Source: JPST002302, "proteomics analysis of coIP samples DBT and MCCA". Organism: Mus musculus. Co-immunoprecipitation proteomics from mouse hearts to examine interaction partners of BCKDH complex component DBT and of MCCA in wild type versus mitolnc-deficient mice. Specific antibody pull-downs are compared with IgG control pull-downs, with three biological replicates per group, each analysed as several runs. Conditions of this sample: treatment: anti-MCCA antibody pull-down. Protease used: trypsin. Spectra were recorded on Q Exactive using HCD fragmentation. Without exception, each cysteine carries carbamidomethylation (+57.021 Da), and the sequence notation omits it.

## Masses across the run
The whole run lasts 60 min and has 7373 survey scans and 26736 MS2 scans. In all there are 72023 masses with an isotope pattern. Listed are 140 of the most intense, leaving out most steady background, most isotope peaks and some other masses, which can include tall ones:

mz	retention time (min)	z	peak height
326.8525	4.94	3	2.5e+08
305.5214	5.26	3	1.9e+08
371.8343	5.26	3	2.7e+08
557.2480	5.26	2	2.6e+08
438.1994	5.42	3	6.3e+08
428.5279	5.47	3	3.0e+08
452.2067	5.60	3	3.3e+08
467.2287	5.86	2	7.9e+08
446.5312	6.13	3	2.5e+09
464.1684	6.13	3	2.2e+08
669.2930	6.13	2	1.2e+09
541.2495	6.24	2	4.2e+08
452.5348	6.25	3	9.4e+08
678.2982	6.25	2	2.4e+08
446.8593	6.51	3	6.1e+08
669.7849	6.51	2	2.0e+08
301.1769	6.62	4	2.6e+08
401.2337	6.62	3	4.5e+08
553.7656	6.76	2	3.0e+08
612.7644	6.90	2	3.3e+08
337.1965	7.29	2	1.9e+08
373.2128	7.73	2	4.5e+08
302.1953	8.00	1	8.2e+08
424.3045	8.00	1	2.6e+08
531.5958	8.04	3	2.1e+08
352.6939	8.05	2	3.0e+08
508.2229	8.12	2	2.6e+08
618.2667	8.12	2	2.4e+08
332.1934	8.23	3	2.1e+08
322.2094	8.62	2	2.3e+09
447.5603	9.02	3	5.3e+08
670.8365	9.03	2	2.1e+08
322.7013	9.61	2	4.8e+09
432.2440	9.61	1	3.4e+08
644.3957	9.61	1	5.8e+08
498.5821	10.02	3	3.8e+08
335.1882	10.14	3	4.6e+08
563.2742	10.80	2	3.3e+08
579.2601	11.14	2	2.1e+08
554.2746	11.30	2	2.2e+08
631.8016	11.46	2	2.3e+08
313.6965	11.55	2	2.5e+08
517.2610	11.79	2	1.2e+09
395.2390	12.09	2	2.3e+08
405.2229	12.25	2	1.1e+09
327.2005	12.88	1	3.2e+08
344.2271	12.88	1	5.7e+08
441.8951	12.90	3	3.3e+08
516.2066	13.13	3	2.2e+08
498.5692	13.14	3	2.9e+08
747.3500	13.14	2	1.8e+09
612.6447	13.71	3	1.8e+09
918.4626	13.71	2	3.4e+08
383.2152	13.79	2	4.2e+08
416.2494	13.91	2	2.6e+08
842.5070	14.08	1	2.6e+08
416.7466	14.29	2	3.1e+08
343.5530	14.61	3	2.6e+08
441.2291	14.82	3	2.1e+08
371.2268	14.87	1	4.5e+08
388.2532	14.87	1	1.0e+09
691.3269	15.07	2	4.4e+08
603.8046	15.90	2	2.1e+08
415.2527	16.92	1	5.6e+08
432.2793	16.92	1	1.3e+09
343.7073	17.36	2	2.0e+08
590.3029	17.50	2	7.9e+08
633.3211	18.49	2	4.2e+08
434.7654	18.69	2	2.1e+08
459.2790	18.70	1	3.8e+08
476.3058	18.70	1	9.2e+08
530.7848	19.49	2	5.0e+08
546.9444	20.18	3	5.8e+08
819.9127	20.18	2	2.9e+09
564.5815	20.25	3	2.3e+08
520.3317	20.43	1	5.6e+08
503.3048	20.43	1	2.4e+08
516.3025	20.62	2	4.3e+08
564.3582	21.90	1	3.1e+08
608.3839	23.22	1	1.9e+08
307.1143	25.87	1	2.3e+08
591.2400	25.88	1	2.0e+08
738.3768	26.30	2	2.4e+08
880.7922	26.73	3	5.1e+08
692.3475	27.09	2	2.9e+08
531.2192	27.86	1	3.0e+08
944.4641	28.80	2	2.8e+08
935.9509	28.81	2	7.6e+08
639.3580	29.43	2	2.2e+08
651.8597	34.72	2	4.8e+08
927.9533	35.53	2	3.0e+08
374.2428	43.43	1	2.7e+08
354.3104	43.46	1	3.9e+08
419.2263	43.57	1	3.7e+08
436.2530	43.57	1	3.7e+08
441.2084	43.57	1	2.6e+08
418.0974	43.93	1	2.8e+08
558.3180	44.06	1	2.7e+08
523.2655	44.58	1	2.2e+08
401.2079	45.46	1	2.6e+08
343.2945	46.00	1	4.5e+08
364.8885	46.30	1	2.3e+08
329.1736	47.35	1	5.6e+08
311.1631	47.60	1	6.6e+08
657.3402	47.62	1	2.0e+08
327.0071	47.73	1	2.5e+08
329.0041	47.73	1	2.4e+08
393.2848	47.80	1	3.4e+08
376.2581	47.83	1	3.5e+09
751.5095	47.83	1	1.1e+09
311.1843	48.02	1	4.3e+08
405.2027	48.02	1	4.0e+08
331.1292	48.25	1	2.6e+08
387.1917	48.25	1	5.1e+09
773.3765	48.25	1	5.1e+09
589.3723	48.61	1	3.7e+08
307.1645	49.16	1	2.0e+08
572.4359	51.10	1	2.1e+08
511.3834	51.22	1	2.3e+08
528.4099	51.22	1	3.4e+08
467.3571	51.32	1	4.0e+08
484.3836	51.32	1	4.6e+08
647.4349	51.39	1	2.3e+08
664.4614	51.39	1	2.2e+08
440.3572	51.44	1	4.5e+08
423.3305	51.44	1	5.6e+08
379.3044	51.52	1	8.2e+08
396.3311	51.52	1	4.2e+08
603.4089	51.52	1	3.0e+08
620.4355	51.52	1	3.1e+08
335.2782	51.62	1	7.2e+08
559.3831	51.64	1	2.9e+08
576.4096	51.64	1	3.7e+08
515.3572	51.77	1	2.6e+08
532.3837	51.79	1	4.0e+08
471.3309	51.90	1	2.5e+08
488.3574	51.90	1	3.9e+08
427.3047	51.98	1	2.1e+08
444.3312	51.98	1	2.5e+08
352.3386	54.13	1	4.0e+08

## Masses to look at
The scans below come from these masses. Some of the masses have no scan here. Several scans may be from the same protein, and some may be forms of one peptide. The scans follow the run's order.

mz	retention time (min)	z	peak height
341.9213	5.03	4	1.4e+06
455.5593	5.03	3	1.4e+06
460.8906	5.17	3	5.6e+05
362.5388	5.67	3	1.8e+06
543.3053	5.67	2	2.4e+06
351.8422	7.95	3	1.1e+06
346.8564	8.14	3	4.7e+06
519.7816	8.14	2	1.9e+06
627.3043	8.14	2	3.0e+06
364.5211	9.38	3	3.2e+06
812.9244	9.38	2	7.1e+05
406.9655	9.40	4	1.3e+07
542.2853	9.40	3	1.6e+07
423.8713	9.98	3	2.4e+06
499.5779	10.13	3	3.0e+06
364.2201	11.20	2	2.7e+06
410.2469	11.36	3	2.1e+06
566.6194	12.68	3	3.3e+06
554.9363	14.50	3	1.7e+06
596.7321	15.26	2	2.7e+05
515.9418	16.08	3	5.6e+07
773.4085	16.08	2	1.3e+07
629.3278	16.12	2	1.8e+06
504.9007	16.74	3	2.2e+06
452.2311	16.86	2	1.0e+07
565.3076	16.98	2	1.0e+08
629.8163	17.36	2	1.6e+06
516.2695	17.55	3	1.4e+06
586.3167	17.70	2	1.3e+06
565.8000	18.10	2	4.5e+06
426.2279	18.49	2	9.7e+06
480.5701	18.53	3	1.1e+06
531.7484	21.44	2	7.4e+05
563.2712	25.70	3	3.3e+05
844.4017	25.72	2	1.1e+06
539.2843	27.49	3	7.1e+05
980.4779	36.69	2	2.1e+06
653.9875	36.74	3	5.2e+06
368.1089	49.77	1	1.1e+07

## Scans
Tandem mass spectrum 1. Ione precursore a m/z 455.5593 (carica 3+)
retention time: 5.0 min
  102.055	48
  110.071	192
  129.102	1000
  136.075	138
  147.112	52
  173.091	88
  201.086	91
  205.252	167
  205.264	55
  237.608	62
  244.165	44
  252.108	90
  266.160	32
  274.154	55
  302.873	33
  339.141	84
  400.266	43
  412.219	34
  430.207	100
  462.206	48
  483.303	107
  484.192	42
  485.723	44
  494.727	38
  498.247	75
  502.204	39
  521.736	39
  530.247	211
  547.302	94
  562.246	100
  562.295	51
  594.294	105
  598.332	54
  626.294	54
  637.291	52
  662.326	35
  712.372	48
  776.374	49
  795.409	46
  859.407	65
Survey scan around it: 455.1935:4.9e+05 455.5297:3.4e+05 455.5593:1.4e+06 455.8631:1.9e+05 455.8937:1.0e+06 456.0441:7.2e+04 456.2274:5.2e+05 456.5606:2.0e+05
Peak annotations: 147.112 y1 +K; 244.165 y2 +P; 400.266 y3 +R; 547.302 y4 +M[+15.9949]; 274.154 y4²⁺; 662.326 y5 +D; 776.374 y6 +N; 462.206 y7²⁺ +M[+15.9949]; 562.246 y9²⁺ +AE; 626.294 y10²⁺ +K; 129.102 y1-H2O; 483.303 y4-CH4SO; 598.332 y5-CH4SO; 712.372 y6-CH4SO; 859.407 y7-CH4SO; 430.207 y7-CH4SO²⁺; 530.247 y9-CH4SO²⁺; 594.294 y10-CH4SO²⁺; 102.055 E immonium
Candidate: LKAEM[+15.9949]NDM[+15.9949]RPK (99%)
Source protein: Dystrophin (Dmd, P11531)

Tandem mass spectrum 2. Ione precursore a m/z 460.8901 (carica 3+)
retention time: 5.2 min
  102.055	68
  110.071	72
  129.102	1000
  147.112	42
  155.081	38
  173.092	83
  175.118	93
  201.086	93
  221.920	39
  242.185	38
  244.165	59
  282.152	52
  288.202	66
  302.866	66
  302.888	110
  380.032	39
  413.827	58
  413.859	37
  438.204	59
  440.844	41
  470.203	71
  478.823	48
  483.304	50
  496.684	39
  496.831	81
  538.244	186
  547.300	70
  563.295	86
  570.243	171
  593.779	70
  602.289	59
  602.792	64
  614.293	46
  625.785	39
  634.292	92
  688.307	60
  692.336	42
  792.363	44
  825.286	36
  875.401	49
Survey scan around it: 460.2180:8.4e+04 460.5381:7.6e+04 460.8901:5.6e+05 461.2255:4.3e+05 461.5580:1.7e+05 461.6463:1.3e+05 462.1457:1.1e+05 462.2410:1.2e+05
Against scan 1, the neutral mass is about 15.99 Da heavier. The peaks in common include scan 1's y1 and y2. Shifted by that mass, divided by the ion's charge: that scan's y4 to 563.295, y4²⁺ to 282.152, y6 to 792.363, y7²⁺ to 470.203, y9²⁺ to 570.243.
Peak annotations: 147.112 y1 +K; 244.165 y2 +P; 563.295 y4 +M[+31.9898]R; 282.152 y4²⁺; 792.363 y6 +ND; 470.203 y7²⁺ +M[+15.9949]; 570.243 y9²⁺ +AE; 634.292 y10²⁺ +K; 242.185 b2 +LK; 129.102 y1-H2O; 875.401 y7-CH4SO; 438.204 y7-CH4SO²⁺; 538.244 y9-CH4SO²⁺; 602.289 y10-CH4SO²⁺; 102.055 E immonium; 602.792 y10-CH4SO²⁺ isotope
Candidate: LKAEM[+15.9949]NDM[+31.9898]RPK (90%)
Source protein: Dystrophin (Dmd, P11531)

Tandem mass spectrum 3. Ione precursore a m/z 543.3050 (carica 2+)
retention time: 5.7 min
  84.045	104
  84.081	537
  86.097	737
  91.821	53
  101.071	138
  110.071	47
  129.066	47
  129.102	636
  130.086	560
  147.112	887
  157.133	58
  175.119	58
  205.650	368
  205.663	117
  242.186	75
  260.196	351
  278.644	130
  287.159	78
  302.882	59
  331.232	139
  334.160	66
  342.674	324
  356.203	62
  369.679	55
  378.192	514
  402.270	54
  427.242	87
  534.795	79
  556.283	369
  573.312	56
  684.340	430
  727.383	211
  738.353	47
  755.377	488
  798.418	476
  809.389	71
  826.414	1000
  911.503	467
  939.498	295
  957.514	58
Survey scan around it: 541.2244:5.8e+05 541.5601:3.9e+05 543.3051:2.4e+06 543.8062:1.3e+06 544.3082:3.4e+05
Peak annotations: 147.112 y1 +K; 260.196 y2 +L; 331.232 y3 +A; 402.270 y4 +A; 356.203 b3 +RAQ; 427.242 b4 +A; 556.283 b5 +E; 278.644 b5²⁺; 684.340 b6 +Q; 342.674 b6²⁺; 755.377 b7 +A; 378.192 b7²⁺; 826.414 b8 +A; 939.498 b9 +L; 129.102 y1-H2O; 130.086 y1-NH3; 242.186 y2-H2O; 334.160 b6-NH3²⁺; 738.353 b7-NH3; 369.679 b7-NH3²⁺; 809.389 b8-NH3; 727.383 a7; 798.418 a8; 911.503 a9; 534.795 precursor-NH3²⁺; 84.045 E-H2O immonium; 84.081 K-NH3 immonium; 86.097 L/I immonium; 101.071 Q immonium
Candidate: RAQAEQAALK (99%)
Source protein: Plectin (Plec, Q9QXS1)

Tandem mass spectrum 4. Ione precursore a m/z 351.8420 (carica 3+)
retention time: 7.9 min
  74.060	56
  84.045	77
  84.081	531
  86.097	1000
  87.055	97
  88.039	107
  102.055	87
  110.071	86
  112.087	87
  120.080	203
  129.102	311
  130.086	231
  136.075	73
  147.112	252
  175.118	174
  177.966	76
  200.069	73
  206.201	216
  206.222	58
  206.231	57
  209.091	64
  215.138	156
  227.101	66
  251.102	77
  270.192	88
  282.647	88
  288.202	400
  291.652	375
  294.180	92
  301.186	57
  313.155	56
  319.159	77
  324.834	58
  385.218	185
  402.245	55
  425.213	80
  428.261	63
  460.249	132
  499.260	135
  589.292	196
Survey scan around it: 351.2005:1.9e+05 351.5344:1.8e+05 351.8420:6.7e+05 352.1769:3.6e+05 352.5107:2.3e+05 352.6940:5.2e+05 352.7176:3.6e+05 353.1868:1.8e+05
Peak annotations: 147.112 y1 +K; 74.060 y1²⁺; 294.180 y2 +F; 270.192 b2 +RL; 385.218 b3 +D; 499.260 b4 +N; 129.102 y1-H2O; 130.086 y1-NH3; 84.081 K-NH3 immonium; 86.097 L/I immonium; 87.055 N immonium; 88.039 D immonium; 112.087 R-NH3 immonium; 120.080 F immonium
Candidate: RLDNM[+15.9949]NFK (99%)
Source protein: Dystrophin (Dmd, P11531)

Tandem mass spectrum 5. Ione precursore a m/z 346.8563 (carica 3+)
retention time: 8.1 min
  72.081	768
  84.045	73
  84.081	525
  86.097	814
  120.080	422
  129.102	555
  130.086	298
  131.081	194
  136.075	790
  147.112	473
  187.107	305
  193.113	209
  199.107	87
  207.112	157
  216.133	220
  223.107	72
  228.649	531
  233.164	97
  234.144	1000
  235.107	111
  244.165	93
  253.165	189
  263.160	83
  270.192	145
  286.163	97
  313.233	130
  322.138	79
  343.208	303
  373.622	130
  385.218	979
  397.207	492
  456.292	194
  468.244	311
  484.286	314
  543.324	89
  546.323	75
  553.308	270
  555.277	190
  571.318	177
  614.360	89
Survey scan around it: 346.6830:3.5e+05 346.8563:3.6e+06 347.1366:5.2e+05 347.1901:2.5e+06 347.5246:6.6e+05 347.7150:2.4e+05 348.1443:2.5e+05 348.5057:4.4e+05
Peak annotations: 147.112 y1 +K; 234.144 y2 +S; 397.207 y3 +Y; 199.107 y3²⁺; 468.244 y4 +A; 555.277 y5 +S; 270.192 b2 +LR; 385.218 b3 +D; 193.113 b3²⁺; 484.286 b4 +V; 571.318 b5 +S; 286.163 b5²⁺; 129.102 y1-H2O; 130.086 y1-NH3; 216.133 y2-H2O; 253.165 b2-NH3; 553.308 b5-H2O; 456.292 a4; 543.324 a5; 187.107 internal VS; 207.112 internal AY-CO; 235.107 internal AY; 322.138 internal SAY; 72.081 V immonium; 84.081 K-NH3 immonium; 86.097 L/I immonium; 136.075 Y immonium
Candidate: LRDVSAYSK (99%)
Source protein: Plectin (Plec, Q9QXS1)

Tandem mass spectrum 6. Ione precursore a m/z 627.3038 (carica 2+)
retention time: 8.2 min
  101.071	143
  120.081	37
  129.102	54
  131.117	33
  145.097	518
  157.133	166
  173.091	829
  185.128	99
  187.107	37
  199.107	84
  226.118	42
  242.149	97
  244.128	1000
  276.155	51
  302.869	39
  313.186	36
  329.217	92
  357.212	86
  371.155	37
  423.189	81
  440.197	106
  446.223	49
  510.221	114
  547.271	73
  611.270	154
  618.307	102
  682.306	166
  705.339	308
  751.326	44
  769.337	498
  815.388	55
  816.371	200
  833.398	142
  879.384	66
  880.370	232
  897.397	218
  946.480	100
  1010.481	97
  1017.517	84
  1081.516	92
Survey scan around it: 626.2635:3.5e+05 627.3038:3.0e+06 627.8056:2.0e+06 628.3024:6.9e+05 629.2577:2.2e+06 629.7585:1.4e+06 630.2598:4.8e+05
Peak annotations: 276.155 y2 +EK; 423.189 y3 +M[+15.9949]; 510.221 y4 +S; 611.270 y5 +T; 682.306 y6 +A; 769.337 y7 +S; 897.397 y8 +Q; 1010.481 y9 +L; 1081.516 y10 +A; 173.091 b2 +TA; 244.128 b3 +A; 357.212 b4 +L; 129.102 y1-H2O; 446.223 y4-CH4SO; 547.271 y5-CH4SO; 618.307 y6-CH4SO; 705.339 y7-CH4SO; 751.326 y7-H2O; 833.398 y8-CH4SO; 879.384 y8-H2O; 880.370 y8-NH3; 440.197 y8-H2O²⁺; 946.480 y9-CH4SO; 1017.517 y10-CH4SO; 226.118 b3-H2O; 145.097 a2; 329.217 a4; 157.133 internal AL-CO; 185.128 internal AL; 242.149 internal LQ; 313.186 internal ALQ; 101.071 Q immonium
Candidate: TAALQSATSM[+15.9949]EK (99%)
Source protein: Dystrophin (Dmd, P11531)

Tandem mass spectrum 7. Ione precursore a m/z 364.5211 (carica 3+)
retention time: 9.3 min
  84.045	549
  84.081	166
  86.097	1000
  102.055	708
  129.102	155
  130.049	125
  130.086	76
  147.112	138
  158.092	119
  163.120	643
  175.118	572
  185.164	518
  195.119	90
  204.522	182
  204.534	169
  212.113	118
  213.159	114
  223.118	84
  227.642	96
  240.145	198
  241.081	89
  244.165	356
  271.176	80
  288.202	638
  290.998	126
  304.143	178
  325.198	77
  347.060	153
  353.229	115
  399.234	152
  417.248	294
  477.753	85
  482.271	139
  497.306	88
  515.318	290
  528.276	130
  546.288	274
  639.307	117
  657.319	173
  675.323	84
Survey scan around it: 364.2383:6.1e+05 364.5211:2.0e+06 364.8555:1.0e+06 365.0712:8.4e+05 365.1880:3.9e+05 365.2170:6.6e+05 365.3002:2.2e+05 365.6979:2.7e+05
Peak annotations: 175.118 y1 +R; 288.202 y2 +I; 417.248 y3 +E; 546.288 y4 +E; 304.143 b2 +M[+15.9949]R; 158.092 y1-NH3; 271.176 y2-NH3; 399.234 y3-H2O; 528.276 y4-H2O; 657.319 y5-H2O; 240.145 b2-CH4SO; 353.229 b3-CH4SO; 482.271 b4-CH4SO; 84.045 E-H2O immonium; 86.097 L/I immonium; 102.055 E immonium
Candidate: M[+15.9949]RIEEEIR (99%)
Source protein: Plectin (Plec, Q9QXS1)

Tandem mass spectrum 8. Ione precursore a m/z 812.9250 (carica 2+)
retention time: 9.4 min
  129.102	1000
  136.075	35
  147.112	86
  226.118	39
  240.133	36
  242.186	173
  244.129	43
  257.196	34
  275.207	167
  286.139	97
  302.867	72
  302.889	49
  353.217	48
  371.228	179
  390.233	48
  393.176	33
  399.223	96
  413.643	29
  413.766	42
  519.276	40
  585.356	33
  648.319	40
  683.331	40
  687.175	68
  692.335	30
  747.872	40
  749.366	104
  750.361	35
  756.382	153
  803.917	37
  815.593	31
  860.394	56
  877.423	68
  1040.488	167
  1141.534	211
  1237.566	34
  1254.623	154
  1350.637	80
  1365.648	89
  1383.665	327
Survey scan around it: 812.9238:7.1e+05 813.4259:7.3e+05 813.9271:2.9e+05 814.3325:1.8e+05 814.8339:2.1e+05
Peak annotations: 147.112 y1 +K; 275.207 y2 +K; 390.233 y3 +D; 519.276 y4 +E; 648.319 y5 +E; 749.366 y6 +T; 877.423 y7 +Q; 1040.488 y8 +Y; 1141.534 y9 +T; 1254.623 y10 +L; 1383.665 y11 +E; 692.335 y11²⁺; 756.382 y12²⁺ +K; 242.186 b2 +IK; 371.228 b3 +E; 585.356 b5 +LT; 1350.637 b11; 129.102 y1-H2O; 257.196 y2-H2O; 860.394 y7-NH3; 1365.648 y11-H2O; 683.331 y11-H2O²⁺; 747.872 y12-NH3²⁺; 353.217 b3-H2O; 803.917 precursor-H2O²⁺; 244.129 internal DK; 393.176 internal TYQ; 136.075 Y immonium
Candidate: IKELTYQTEEDKK (99%)
Source protein: Myosin-6 (Myh6, Q02566)

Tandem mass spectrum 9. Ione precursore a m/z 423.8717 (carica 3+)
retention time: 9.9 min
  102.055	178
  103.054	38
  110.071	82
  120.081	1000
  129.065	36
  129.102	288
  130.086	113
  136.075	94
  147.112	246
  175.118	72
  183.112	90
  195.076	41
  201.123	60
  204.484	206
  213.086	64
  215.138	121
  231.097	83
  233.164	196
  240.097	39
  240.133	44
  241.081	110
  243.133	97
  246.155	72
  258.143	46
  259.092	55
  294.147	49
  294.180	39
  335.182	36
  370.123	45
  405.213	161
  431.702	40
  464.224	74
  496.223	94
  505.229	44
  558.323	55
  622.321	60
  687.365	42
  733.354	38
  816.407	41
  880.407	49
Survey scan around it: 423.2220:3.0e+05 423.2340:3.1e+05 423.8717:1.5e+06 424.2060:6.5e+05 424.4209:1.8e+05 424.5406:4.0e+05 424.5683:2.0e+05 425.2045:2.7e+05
Peak annotations: 147.112 y1 +K; 294.147 y2 +M[+15.9949]; 622.321 y5 +AEK; 880.407 y7 +EE; 505.229 y8²⁺ +E; 129.102 y1-H2O; 130.086 y1-NH3; 405.213 y3-NH3; 558.323 y5-CH4SO; 687.365 y6-CH4SO; 733.354 y6-H2O; 816.407 y7-CH4SO; 431.702 y7-H2O²⁺; 496.223 y8-H2O²⁺; 233.164 a2; 215.138 internal LE-CO; 231.097 internal EE-CO; 240.133 internal EK-H2O; 241.081 internal EE-H2O; 243.133 internal LE; 258.143 internal EK; 259.092 internal EE; 102.055 E immonium; 120.081 F immonium
Candidate: FLEEEAEKM[+15.9949]K (99%)
Source protein: Plectin (Plec, Q9QXS1)

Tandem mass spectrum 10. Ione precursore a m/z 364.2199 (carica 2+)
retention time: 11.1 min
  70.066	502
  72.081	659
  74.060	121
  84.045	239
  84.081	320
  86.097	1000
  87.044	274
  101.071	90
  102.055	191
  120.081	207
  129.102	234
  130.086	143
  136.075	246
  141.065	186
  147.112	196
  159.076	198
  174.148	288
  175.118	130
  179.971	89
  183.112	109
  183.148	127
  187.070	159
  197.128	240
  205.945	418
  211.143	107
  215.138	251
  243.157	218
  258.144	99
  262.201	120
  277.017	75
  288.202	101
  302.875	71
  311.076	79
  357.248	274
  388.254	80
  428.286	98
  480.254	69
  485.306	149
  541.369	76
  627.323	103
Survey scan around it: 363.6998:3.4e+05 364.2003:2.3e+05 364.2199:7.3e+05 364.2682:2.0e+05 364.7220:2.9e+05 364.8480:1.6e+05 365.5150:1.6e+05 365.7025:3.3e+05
Peak annotations: 147.112 y1 +K; 357.248 y3 +PL; 428.286 y4 +A; 541.369 y5 +I; 187.070 b2 +GE; 129.102 y1-H2O; 130.086 y1-NH3; 159.076 a2; 70.066 P immonium; 84.045 E-H2O immonium; 84.081 K-NH3 immonium; 86.097 L/I immonium; 102.055 E immonium
Candidate: GEIAPLK (95%)
Source protein: Dystrophin (Dmd, P11531)

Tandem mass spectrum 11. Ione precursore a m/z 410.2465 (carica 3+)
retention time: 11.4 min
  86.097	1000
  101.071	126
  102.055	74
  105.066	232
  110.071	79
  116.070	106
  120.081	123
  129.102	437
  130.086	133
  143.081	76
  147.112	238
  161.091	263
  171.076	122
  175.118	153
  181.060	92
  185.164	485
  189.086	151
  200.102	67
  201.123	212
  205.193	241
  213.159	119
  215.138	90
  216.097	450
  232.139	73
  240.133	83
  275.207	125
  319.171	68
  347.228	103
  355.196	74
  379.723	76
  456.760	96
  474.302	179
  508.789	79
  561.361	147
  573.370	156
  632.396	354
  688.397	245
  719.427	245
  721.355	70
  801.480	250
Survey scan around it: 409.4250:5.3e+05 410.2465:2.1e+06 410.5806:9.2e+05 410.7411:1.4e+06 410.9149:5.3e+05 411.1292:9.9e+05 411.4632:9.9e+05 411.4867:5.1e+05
Peak annotations: 147.112 y1 +K; 275.207 y2 +K; 474.302 y4 +AQ; 573.370 y5 +V; 688.397 y6 +D; 801.480 y7 +I; 508.789 y9²⁺ +SQ; 213.159 b2 +VL; 129.102 y1-H2O; 130.086 y1-NH3; 456.760 y8-NH3²⁺; 185.164 a2; 200.102 internal AQ; 201.123 internal LS; 216.097 internal SQ; 86.097 L/I immonium; 101.071 Q immonium
Candidate: VLSQIDVAQKK (99%)
Source protein: Dystrophin (Dmd, P11531)

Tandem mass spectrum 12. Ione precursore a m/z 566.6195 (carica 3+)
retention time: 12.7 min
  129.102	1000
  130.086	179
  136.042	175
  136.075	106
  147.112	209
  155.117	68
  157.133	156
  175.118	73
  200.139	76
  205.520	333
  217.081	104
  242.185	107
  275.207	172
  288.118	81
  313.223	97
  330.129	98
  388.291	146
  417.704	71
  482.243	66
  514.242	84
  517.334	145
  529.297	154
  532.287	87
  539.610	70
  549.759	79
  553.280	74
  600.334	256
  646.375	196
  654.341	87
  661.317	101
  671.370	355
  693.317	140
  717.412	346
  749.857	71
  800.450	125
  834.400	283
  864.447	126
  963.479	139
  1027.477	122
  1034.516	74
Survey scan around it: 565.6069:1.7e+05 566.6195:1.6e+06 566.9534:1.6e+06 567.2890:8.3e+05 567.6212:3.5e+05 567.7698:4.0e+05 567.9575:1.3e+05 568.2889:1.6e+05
Peak annotations: 147.112 y1 +K; 275.207 y2 +K; 388.291 y3 +L; 517.334 y4 +E; 646.375 y5 +E; 717.412 y6 +A; 864.447 y7 +M[+15.9949]; 1027.477 y8 +M[+31.9898]; 514.242 y8²⁺; 549.759 y9²⁺ +A; 693.317 y12²⁺ +TDA; 749.857 y13²⁺ +I; 200.139 b2 +KA; 313.223 b3 +I; 529.297 b5 +TD; 600.334 b6 +A; 671.370 b7 +A; 834.400 b8 +M[+31.9898]; 417.704 b8²⁺; 129.102 y1-H2O; 130.086 y1-NH3; 800.450 y7-CH4SO; 963.479 y8-CH4SO; 482.243 y8-CH4SO²⁺; 1034.516 y9-CH4SO; 661.317 y12-CH4SO²⁺; 654.341 b7-NH3; 217.081 internal TD; 242.185 internal LK; 288.118 internal TDA; 330.129 internal AEE
Candidate: KAITDAAM[+31.9898]M[+15.9949]AEELKK (90%)
Source protein: Myosin-6 (Myh6, Q02566) (or a close relative)

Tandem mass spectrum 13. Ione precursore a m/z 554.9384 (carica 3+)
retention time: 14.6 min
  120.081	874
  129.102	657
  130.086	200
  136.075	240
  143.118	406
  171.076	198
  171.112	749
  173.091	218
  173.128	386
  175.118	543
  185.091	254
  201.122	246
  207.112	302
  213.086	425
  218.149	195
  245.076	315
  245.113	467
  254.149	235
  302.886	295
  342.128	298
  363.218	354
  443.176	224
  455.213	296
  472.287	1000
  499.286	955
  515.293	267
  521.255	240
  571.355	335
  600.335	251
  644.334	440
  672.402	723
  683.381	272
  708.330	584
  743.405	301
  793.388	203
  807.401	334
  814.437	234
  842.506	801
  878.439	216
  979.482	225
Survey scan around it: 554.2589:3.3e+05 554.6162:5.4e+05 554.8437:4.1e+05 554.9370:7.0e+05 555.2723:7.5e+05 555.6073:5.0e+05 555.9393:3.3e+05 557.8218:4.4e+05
Peak annotations: 175.118 y1 +R; 708.330 y5; 807.401 y6 +V; 878.439 y7 +A; 979.482 y8 +T; 521.255 y13³⁺; 443.176 b4; 515.293 y4-CH4SO; 644.334 y5-CH4SO; 743.405 y6-CH4SO; 814.437 y7-CH4SO; 171.112 a2
Candidate: TPDELQTAVEEM[+15.9949]KR (90%)
Source protein: Dystrophin (Dmd, P11531)

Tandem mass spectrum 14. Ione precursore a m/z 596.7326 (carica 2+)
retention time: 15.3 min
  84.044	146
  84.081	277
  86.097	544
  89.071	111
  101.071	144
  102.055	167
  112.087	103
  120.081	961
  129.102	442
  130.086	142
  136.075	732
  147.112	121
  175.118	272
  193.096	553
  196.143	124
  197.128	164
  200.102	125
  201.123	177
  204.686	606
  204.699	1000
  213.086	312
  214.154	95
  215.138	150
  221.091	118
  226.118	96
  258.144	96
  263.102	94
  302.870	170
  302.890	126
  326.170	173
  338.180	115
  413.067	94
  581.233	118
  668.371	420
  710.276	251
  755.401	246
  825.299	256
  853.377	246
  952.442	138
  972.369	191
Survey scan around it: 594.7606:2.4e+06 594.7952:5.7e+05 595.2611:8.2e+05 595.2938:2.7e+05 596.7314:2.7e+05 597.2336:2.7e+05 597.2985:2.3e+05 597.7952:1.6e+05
Peak annotations: 175.118 y1 +R; 581.233 y4 +EM[+31.9898]N; 710.276 y5 +E; 825.299 y6 +D; 972.369 y7 +F; 221.091 b2 +GY; 193.096 a2; 84.044 E-H2O immonium; 102.055 E immonium; 112.087 R-NH3 immonium; 120.081 F immonium; 136.075 Y immonium
Candidate: GYFDEEM[+31.9898]NR (75%) or another sequence or form (25%)
Source protein: Plectin (Plec, Q9QXS1), if the peptide is right

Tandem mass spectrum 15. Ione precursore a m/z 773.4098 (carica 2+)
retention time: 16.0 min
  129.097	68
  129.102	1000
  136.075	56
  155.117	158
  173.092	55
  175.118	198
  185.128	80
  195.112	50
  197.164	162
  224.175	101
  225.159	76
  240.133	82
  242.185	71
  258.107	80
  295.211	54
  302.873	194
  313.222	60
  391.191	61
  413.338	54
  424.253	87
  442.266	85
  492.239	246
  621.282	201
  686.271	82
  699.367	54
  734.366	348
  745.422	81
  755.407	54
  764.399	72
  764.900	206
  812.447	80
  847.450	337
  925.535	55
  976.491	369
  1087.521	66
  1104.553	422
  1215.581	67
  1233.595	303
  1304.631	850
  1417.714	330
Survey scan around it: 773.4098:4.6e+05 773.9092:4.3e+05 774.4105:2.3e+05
Peak annotations: 175.118 y1 +R; 391.191 y3 +SE; 492.239 y4 +T; 621.282 y5 +E; 734.366 y6 +I; 847.450 y7 +L; 976.491 y8 +E; 1104.553 y9 +Q; 1233.595 y10 +E; 1304.631 y11 +A; 1417.714 y12 +L; 242.185 b2 +KL; 313.222 b3 +A; 442.266 b4 +E; 699.367 b6 +QE; 812.447 b7 +L; 925.535 b8 +I; 1087.521 y9-NH3; 1215.581 y10-H2O; 224.175 b2-H2O; 225.159 b2-NH3; 295.211 b3-H2O; 424.253 b4-H2O; 764.399 precursor-H2O²⁺; 764.900 precursor-NH3²⁺; 185.128 internal LA; 258.107 internal EQ
Candidate: KLAEQELIETSER (99%)
Source protein: Myosin-6 (Myh6, Q02566) (or a close relative)

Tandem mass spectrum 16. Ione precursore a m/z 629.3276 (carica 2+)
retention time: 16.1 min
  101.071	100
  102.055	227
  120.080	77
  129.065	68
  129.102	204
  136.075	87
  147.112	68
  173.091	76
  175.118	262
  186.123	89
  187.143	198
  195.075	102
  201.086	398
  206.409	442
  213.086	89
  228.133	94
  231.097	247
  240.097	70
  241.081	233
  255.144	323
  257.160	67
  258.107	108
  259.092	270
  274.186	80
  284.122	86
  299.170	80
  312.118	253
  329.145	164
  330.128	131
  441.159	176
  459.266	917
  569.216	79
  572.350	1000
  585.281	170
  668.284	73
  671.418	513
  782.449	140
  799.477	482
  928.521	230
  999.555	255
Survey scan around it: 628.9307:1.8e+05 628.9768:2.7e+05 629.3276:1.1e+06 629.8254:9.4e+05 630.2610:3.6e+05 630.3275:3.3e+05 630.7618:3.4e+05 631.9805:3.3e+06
Peak annotations: 175.118 y1 +R; 274.186 y2 +V; 459.266 y4 +GQ; 572.350 y5 +I; 671.418 y6 +V; 799.477 y7 +Q; 928.521 y8 +E; 999.555 y9 +A; 259.092 b2 +EE; 330.128 b3 +A; 257.160 y2-NH3; 782.449 y7-NH3; 241.081 b2-H2O; 312.118 b3-H2O; 441.159 b4-H2O; 569.216 b5-H2O; 668.284 b6-H2O; 102.055 a1; 231.097 a2; 173.091 internal EA-CO; 201.086 internal EA; 228.133 internal QV; 240.097 internal EQ-H2O; 258.107 internal EQ; 299.170 internal IGQ; 329.145 internal AEQ; 101.071 Q immonium
Candidate: EEAEQVIGQVR (99%)
Source protein: Dystrophin (Dmd, P11531)

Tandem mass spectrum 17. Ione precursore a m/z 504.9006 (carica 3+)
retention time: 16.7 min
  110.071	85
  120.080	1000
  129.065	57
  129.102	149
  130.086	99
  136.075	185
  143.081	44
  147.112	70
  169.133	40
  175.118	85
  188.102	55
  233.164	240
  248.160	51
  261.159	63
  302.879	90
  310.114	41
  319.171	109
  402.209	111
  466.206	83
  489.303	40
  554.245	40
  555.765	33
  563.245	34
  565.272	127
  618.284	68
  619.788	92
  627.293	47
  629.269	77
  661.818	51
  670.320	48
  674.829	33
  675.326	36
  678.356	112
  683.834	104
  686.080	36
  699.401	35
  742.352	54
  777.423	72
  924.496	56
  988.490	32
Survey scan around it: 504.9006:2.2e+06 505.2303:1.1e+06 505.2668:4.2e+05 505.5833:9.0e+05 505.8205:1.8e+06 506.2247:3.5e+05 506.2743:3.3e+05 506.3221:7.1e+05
Peak annotations: 175.118 y1 +R; 319.171 y3 +GS; 466.206 y4 +M[+15.9949]; 629.269 y5 +Y; 742.352 y6 +L; 988.490 y8 +FV; 402.209 y4-CH4SO; 565.272 y5-CH4SO; 678.356 y6-CH4SO; 777.423 y7-CH4SO; 924.496 y8-CH4SO; 188.102 a2; 310.114 internal GDH; 110.071 H immonium; 120.080 F immonium; 136.075 Y immonium
Candidate: NTGDHFVLYM[+15.9949]GSR (99%)
Source protein: Laminin subunit alpha-5 (Lama5, Q61001)

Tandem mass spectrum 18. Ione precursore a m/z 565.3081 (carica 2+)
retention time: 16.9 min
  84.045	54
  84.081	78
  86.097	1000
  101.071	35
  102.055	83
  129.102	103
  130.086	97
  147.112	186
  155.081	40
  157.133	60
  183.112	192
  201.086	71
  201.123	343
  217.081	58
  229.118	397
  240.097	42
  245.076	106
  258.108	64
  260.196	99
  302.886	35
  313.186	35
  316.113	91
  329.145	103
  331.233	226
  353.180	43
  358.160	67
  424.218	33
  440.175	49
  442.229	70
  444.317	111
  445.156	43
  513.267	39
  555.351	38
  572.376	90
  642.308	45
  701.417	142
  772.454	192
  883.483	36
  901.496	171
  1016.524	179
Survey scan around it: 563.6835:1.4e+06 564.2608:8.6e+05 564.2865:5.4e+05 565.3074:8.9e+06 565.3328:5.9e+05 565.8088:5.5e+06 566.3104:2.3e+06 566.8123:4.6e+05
Peak annotations: 147.112 y1 +K; 260.196 y2 +L; 331.233 y3 +A; 444.317 y4 +L; 572.376 y5 +Q; 701.417 y6 +E; 772.454 y7 +A; 901.496 y8 +E; 1016.524 y9 +D; 229.118 b2 +LD; 358.160 b3 +E; 129.102 y1-H2O; 130.086 y1-NH3; 555.351 y5-NH3; 883.483 y8-H2O; 201.123 a2; 201.086 internal EA; 217.081 internal DE-CO; 240.097 internal EQ-H2O; 245.076 internal DE; 258.108 internal EQ; 313.186 internal QLA; 316.113 internal DEA; 329.145 internal AEQ; 442.229 internal AEQL; 445.156 internal DEAE; 84.045 E-H2O immonium; 84.081 K-NH3 immonium; 86.097 L/I immonium; 101.071 Q immonium; 102.055 E immonium
Candidate: LDEAEQLALK (50%) or LDEAEQIALK (50%)
Source protein: Myosin-6 (Myh6, Q02566) (or a close relative)

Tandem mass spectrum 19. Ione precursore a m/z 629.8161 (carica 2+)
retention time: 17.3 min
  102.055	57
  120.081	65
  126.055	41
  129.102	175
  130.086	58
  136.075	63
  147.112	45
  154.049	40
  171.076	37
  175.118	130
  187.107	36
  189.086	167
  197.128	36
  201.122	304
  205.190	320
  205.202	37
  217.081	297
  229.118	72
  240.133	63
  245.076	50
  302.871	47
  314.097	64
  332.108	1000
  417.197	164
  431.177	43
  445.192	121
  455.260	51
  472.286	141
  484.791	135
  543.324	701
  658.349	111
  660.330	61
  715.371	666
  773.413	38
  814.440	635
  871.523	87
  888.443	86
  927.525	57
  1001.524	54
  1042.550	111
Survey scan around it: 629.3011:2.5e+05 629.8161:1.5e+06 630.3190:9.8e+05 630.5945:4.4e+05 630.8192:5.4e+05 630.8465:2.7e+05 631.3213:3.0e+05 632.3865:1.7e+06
Peak annotations: 175.118 y1 +R; 472.286 y4 +PLS; 543.324 y5 +A; 658.349 y6 +D; 715.371 y7 +G; 814.440 y8 +V; 927.525 y9 +I; 1042.550 y10 +D; 217.081 b2 +SE; 332.108 b3 +D; 445.192 b4 +I; 455.260 y4-NH3; 314.097 b3-H2O; 189.086 a2; 417.197 a4; 201.122 internal LS; 229.118 internal DI; 245.076 internal ED; 102.055 E immonium
Candidate: SEDIVGDAPLSR (99%)
Source protein: Isoform 3 of Titin (Ttn, A2ASS6-3)

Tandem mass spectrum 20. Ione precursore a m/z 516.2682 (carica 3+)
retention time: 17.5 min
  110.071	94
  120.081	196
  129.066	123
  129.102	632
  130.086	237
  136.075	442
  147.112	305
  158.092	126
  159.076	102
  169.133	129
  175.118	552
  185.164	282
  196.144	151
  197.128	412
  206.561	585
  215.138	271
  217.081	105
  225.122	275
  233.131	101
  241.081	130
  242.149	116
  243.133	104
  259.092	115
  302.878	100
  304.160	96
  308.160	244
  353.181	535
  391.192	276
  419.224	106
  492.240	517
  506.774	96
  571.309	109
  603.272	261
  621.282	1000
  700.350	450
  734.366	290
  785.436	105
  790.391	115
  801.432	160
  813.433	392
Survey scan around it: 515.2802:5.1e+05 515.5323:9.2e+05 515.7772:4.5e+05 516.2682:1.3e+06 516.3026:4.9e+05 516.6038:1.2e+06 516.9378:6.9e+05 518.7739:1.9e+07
Against scan 15, the neutral mass is about 0.98 Da heavier. Shared peaks include that scan's y1, y3, y4, y5 and y6. Shifted by that mass: that scan's b6 to 700.350, b7 to 813.433.
Peak annotations: 175.118 y1 +R; 304.160 y2 +E; 391.192 y3 +S; 492.240 y4 +T; 621.282 y5 +E; 734.366 y6 +I; 571.309 b5; 700.350 b6 +E; 813.433 b7 +L; 158.092 y1-NH3; 603.272 y5-H2O; 785.436 a7
Candidate: KLAEQ[+0.9840]ELIETSER (95%)
Source protein: Myosin-6 (Myh6, Q02566) (or a close relative)

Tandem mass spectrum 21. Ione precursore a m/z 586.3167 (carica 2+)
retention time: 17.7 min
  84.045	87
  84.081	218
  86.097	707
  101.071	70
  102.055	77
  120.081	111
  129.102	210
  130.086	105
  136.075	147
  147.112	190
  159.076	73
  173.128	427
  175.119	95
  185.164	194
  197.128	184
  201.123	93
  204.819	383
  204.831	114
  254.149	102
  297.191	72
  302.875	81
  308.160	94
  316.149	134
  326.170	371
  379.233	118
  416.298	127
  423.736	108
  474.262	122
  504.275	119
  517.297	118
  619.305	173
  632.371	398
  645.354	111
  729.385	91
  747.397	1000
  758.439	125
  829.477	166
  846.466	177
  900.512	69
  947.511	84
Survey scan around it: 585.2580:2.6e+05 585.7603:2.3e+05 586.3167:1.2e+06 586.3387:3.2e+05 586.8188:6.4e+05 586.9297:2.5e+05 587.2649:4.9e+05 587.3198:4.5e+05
Peak annotations: 147.112 y1 +K; 416.298 y3 +LR; 632.371 y5 +SE; 747.397 y6 +D; 846.466 y7 +V; 423.736 y7²⁺; 947.511 y8 +T; 474.262 y8²⁺; 326.170 b3 +[-17.0265]-QIT; 129.102 y1-H2O; 130.086 y1-NH3; 729.385 y6-H2O; 308.160 b3-H2O; 84.045 a1; 197.128 a2; 173.128 internal TV-CO; 201.123 internal TV; 316.149 internal TVD; 84.081 K-NH3 immonium; 86.097 L/I immonium; 101.071 Q immonium; 102.055 E immonium
Candidate: [-17.0265]-QITVDSELRK (99%)
Source protein: Dystrophin (Dmd, P11531)

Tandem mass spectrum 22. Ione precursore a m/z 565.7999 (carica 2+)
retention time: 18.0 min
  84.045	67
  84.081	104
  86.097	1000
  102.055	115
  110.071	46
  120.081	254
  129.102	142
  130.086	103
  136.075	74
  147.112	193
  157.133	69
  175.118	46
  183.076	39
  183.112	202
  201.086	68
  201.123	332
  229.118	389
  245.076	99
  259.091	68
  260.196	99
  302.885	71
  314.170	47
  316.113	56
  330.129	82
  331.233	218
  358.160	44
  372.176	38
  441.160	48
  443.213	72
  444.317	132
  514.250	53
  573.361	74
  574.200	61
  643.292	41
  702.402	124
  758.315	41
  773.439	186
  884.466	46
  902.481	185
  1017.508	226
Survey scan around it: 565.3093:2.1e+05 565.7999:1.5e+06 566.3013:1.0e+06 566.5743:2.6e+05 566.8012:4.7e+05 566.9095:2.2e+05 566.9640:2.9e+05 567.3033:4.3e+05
Peak annotations: 147.112 y1 +K; 260.196 y2 +L; 331.233 y3 +A; 444.317 y4 +L; 573.361 y5 +Q[+0.9840]; 702.402 y6 +E; 773.439 y7 +A; 902.481 y8 +E; 1017.508 y9 +D; 229.118 b2 +LD; 358.160 b3 +E; 129.102 y1-H2O; 130.086 y1-NH3; 884.466 y8-H2O; 201.123 a2; 183.076 internal EA-H2O; 201.086 internal EA; 245.076 internal DE; 259.091 internal EQ[+0.9840]; 314.170 internal Q[+0.9840]LA; 316.113 internal DEA; 330.129 internal EAE; 372.176 internal EQ[+0.9840]L; 443.213 internal AEQ[+0.9840]L; 84.045 E-H2O immonium; 84.081 K-NH3 immonium; 86.097 L/I immonium; 102.055 E immonium
Candidate: LDEAEQ[+0.9840]LALK (50%) or LDEAEQ[+0.9840]IALK (50%)
Source protein: Myosin-6 (Myh6, Q02566) (or a close relative)

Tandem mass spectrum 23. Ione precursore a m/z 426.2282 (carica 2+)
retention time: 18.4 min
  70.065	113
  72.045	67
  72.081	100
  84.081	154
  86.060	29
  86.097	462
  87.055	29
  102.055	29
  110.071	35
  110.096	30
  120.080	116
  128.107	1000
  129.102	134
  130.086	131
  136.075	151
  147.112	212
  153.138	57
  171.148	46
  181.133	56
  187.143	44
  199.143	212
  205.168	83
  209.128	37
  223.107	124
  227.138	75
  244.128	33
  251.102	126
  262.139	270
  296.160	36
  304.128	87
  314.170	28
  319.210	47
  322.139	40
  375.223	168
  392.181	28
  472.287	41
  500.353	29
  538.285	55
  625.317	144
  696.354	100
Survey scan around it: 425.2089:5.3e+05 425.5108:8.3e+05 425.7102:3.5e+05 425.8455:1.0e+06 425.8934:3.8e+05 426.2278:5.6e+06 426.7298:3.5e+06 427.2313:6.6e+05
Peak annotations: 147.112 y1 +K; 262.139 y2 +D; 375.223 y3 +L; 538.285 y4 +Y; 625.317 y5 +S; 227.138 b2 +LP[+15.9949]; 314.170 b3 +S; 129.102 y1-H2O; 130.086 y1-NH3; 244.128 y2-H2O; 209.128 b2-H2O; 296.160 b3-H2O; 199.143 a2; 223.107 internal SY-CO; 251.102 internal SY; 392.181 internal YLD; 70.065 P immonium; 84.081 K-NH3 immonium; 86.097 L/I immonium; 136.075 Y immonium
Candidate: LP[+15.9949]SYLDK (75%) or another sequence or form (25%)
Source protein: Thyroid hormone receptor beta (Thrb, P37242) (or a close relative), if the peptide is right

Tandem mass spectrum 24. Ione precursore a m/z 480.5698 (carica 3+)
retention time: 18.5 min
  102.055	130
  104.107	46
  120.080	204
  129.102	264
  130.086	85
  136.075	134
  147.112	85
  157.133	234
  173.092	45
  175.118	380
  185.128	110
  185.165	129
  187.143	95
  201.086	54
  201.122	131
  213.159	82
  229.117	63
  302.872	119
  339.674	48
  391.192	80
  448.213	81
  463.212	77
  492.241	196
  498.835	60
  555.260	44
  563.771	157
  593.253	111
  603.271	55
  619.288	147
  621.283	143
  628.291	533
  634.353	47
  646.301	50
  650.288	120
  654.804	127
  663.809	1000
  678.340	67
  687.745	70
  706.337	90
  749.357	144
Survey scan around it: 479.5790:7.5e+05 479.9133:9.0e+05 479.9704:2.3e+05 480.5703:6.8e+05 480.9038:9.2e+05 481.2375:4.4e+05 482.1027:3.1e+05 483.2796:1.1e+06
Against scan 15, this peptide measures about 106.12 Da lighter. Shared peaks include that scan's y1, y3, y4 and y5. Shifted by that mass: that scan's b6 to 593.253 (b5 here), b7 to 706.337 (b6 here).
Peak annotations: 175.118 y1 +R; 391.192 y3 +SE; 492.241 y4 +T; 621.283 y5 +E; 563.771 y9²⁺; 628.291 y10²⁺ +E; 663.809 y11²⁺ +A; 185.128 b2 +LA; 593.253 b5 +EQE[+21.9819]; 706.337 b6 +L; 603.271 y5-H2O; 555.260 y9-NH3²⁺; 619.288 y10-H2O²⁺; 654.804 y11-H2O²⁺; 157.133 a2; 678.340 a6; 173.092 internal AE-CO; 201.086 internal AE; 102.055 E immonium
Candidate: LAEQELIETSER and a sodium ion in place of a proton (+21.982 Da), position not fixed by the fragments (90%)
Source protein: Myosin-6 (Myh6, Q02566) (or a close relative)

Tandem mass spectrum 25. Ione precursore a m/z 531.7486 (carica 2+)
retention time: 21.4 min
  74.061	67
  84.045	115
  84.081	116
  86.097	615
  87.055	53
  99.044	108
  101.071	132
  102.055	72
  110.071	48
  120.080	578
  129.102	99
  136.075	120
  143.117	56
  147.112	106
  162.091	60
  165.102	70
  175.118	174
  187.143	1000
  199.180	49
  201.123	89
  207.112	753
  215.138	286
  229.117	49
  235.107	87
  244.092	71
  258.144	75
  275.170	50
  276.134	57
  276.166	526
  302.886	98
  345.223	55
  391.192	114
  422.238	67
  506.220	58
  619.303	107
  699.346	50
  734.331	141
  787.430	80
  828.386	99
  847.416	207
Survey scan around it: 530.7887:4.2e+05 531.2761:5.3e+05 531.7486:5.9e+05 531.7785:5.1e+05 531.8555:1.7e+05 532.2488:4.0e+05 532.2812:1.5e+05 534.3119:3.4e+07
Peak annotations: 147.112 y1 +K; 275.170 y2 +Q; 422.238 y3 +F; 699.346 y5 +NY; 828.386 y6 +E; 235.107 b2 +SF; 129.102 y1-H2O; 258.144 y2-NH3; 207.112 a2; 84.045 E-H2O immonium; 84.081 K-NH3 immonium; 87.055 N immonium; 101.071 Q immonium; 102.055 E immonium; 120.080 F immonium; 136.075 Y immonium
Candidate: SFENYFQK (99%)
Source protein: Isoform 3 of Titin (Ttn, A2ASS6-3)

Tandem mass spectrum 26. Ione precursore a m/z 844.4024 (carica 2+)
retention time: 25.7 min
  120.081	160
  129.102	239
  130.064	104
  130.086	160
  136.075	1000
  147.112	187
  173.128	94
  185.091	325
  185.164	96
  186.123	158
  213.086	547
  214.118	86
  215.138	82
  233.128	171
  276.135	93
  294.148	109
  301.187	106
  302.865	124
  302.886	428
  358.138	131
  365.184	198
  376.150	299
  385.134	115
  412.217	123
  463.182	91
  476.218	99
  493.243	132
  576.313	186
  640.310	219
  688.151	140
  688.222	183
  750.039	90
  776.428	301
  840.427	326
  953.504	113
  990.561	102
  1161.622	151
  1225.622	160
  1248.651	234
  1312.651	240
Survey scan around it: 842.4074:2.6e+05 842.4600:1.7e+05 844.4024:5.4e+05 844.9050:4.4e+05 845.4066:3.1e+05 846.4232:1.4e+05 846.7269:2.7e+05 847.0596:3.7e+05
Peak annotations: 147.112 y1 +K; 294.148 y2 +M[+15.9949]; 365.184 y3 +A; 493.243 y4 +Q; 640.310 y5 +F; 840.427 y7 +SL; 953.504 y8 +I; 1225.622 y11 +GNT; 1312.651 y12 +S; 213.086 b2 +DP; 376.150 b3 +Y; 463.182 b4 +S; 129.102 y1-H2O; 130.086 y1-NH3; 276.135 y2-H2O; 301.187 y3-CH4SO; 476.218 y4-NH3; 576.313 y5-CH4SO; 776.428 y7-CH4SO; 990.561 y9-CH4SO; 1161.622 y11-CH4SO; 1248.651 y12-CH4SO; 358.138 b3-H2O; 185.091 a2; 215.138 internal TI; 120.081 F immonium; 136.075 Y immonium
Candidate: DPYSGNTISLFQAM[+15.9949]K (99%)
Source protein: Plectin (Plec, Q9QXS1)

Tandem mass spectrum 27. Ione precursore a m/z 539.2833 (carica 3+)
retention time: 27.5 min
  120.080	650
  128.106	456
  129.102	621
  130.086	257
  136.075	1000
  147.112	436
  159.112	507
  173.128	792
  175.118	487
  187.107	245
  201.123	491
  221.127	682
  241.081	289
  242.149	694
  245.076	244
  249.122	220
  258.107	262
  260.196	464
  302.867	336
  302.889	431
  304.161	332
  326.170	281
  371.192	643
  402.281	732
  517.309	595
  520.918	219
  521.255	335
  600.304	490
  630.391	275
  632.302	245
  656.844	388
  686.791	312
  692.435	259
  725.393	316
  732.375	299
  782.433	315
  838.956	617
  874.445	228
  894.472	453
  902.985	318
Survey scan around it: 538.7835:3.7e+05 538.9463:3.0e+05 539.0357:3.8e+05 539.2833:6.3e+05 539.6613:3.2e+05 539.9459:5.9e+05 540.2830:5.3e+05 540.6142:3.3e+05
Peak annotations: 147.112 y1 +K; 260.196 y2 +L; 732.375 y6; 874.445 y8 +AA; 242.149 b2 +LQ; 371.192 b3 +E; 129.102 y1-H2O; 130.086 y1-NH3
Candidate: LQELQEAADELDLK as its M+1 isotope (85%) or another sequence or form (15%)
Source protein: Dystrophin (Dmd, P11531)

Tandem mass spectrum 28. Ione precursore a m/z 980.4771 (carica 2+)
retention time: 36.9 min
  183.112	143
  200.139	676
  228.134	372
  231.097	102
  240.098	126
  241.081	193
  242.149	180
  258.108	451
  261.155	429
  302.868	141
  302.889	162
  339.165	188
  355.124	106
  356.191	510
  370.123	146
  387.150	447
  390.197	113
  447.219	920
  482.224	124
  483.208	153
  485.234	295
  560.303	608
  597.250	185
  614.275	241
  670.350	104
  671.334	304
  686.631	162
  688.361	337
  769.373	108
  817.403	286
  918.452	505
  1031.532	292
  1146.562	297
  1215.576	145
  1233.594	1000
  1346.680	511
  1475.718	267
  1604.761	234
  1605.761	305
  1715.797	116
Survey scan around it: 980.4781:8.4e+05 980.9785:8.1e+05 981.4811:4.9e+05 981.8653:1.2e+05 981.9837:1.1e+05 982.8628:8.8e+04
Peak annotations: 261.155 y3 +GGK; 390.197 y4 +E; 447.219 y5 +G; 560.303 y6 +L; 688.361 y7 +Q; 817.403 y8 +E; 918.452 y9 +T; 1031.532 y10 +L; 1146.562 y11 +D; 1233.594 y12 +S; 1346.680 y13 +I; 1475.718 y14 +E; 1604.761 y15 +E; 228.134 b2 +NL; 356.191 b3 +Q; 485.234 b4 +E; 614.275 b5 +E; 670.350 y7-H2O; 671.334 y7-NH3; 1215.576 y12-H2O; 1715.797 y16-NH3; 339.165 b3-NH3; 597.250 b5-NH3; 200.139 a2; 231.097 internal TE; 240.098 internal QE-H2O; 242.149 internal LQ; 258.108 internal QE; 387.150 internal QEE; 1605.761 y15 isotope
Candidate: NLQEEISDLTEQLGEGGK (99%)
Source protein: Myosin-6 (Myh6, Q02566)

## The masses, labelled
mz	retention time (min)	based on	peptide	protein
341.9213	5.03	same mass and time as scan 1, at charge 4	LKAEM[+15.9949]NDM[+15.9949]RPK	Dmd
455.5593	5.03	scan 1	LKAEM[+15.9949]NDM[+15.9949]RPK	Dmd
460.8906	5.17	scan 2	LKAEM[+15.9949]NDM[+31.9898]RPK	Dmd
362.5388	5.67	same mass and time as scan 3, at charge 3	RAQAEQAALK	Plec
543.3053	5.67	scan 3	RAQAEQAALK	Plec
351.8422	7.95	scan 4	RLDNM[+15.9949]NFK	Dmd
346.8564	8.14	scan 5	LRDVSAYSK	Plec
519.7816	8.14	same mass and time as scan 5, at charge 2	LRDVSAYSK	Plec
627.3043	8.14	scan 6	TAALQSATSM[+15.9949]EK	Dmd
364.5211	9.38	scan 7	M[+15.9949]RIEEEIR	Plec
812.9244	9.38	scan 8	IKELTYQTEEDKK	Myh6
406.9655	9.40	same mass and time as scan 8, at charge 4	IKELTYQTEEDKK	Myh6
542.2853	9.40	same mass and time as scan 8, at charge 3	IKELTYQTEEDKK	Myh6
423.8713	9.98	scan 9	FLEEEAEKM[+15.9949]K	Plec
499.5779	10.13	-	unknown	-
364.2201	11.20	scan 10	GEIAPLK	Dmd
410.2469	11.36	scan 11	VLSQIDVAQKK	Dmd
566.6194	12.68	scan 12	KAITDAAM[+31.9898]M[+15.9949]AEELKK	Myh6 (or a close relative)
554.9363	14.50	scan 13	TPDELQTAVEEM[+15.9949]KR	Dmd
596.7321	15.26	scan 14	GYFDEEM[+31.9898]NR (uncertain)	Plec, if the peptide is right
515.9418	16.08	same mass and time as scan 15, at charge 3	KLAEQELIETSER	Myh6 (or a close relative)
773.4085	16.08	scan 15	KLAEQELIETSER	Myh6 (or a close relative)
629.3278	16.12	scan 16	EEAEQVIGQVR	Dmd
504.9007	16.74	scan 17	NTGDHFVLYM[+15.9949]GSR	Lama5
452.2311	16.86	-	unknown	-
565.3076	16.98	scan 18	LDEAEQLALK (I or L uncertain)	Myh6 (or a close relative)
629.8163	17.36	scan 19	SEDIVGDAPLSR	Ttn
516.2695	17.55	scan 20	KLAEQ[+0.9840]ELIETSER	Myh6 (or a close relative)
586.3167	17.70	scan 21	[-17.0265]-QITVDSELRK	Dmd
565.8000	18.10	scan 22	LDEAEQ[+0.9840]LALK (I or L uncertain)	Myh6 (or a close relative)
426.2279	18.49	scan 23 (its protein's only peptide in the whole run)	LP[+15.9949]SYLDK (uncertain)	Thrb (or a close relative), if the peptide is right (rests on one peptide)
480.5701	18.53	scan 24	LAEQELIETSER + a sodium ion in place of a proton (+21.982 Da) (site open)	Myh6 (or a close relative)
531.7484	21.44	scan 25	SFENYFQK	Ttn
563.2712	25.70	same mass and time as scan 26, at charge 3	DPYSGNTISLFQAM[+15.9949]K	Plec
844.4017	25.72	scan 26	DPYSGNTISLFQAM[+15.9949]K	Plec
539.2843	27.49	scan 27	LQELQEAADELDLK as its M+1 isotope	Dmd
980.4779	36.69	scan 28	NLQEEISDLTEQLGEGGK	Myh6
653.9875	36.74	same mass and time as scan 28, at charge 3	NLQEEISDLTEQLGEGGK	Myh6
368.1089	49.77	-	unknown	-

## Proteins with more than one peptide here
- Scans 1, 2, 4, 6, 10, 11, 13, 16, 21 and 27: 9 peptides of Dystrophin (Dmd, P11531). These scans cover residues 715-724, 1191-1204, 1442-1452, 1722-1732, 2062-2073, 2583-2593, 2771-2778, 2929-2942 and 2976-2982 of its 3678 residues.
- Scans 3, 5, 7, 9 and 26: 5 peptides of Plectin (Plec, Q9QXS1). These scans cover residues 1593-1600, 2294-2303, 2410-2419, 3582-3596 and 4569-4577 of its 4691 residues. Scan 14 may belong here too.
- Scans 8, 12, 15, 18, 20, 22, 24 and 28: 6 peptides of Myosin-6 (Myh6, Q02566). These scans cover residues 1506-1523, 1702-1714, 1759-1773, 1799-1808 and 1849-1861 of its 1938 residues. 4 of the peptides could also come from a close relative.
- Scans 19 and 25: 2 peptides of Isoform 3 of Titin (Ttn, A2ASS6-3). These scans cover residues 3693-3704 and 3889-3896 of its 5508 residues.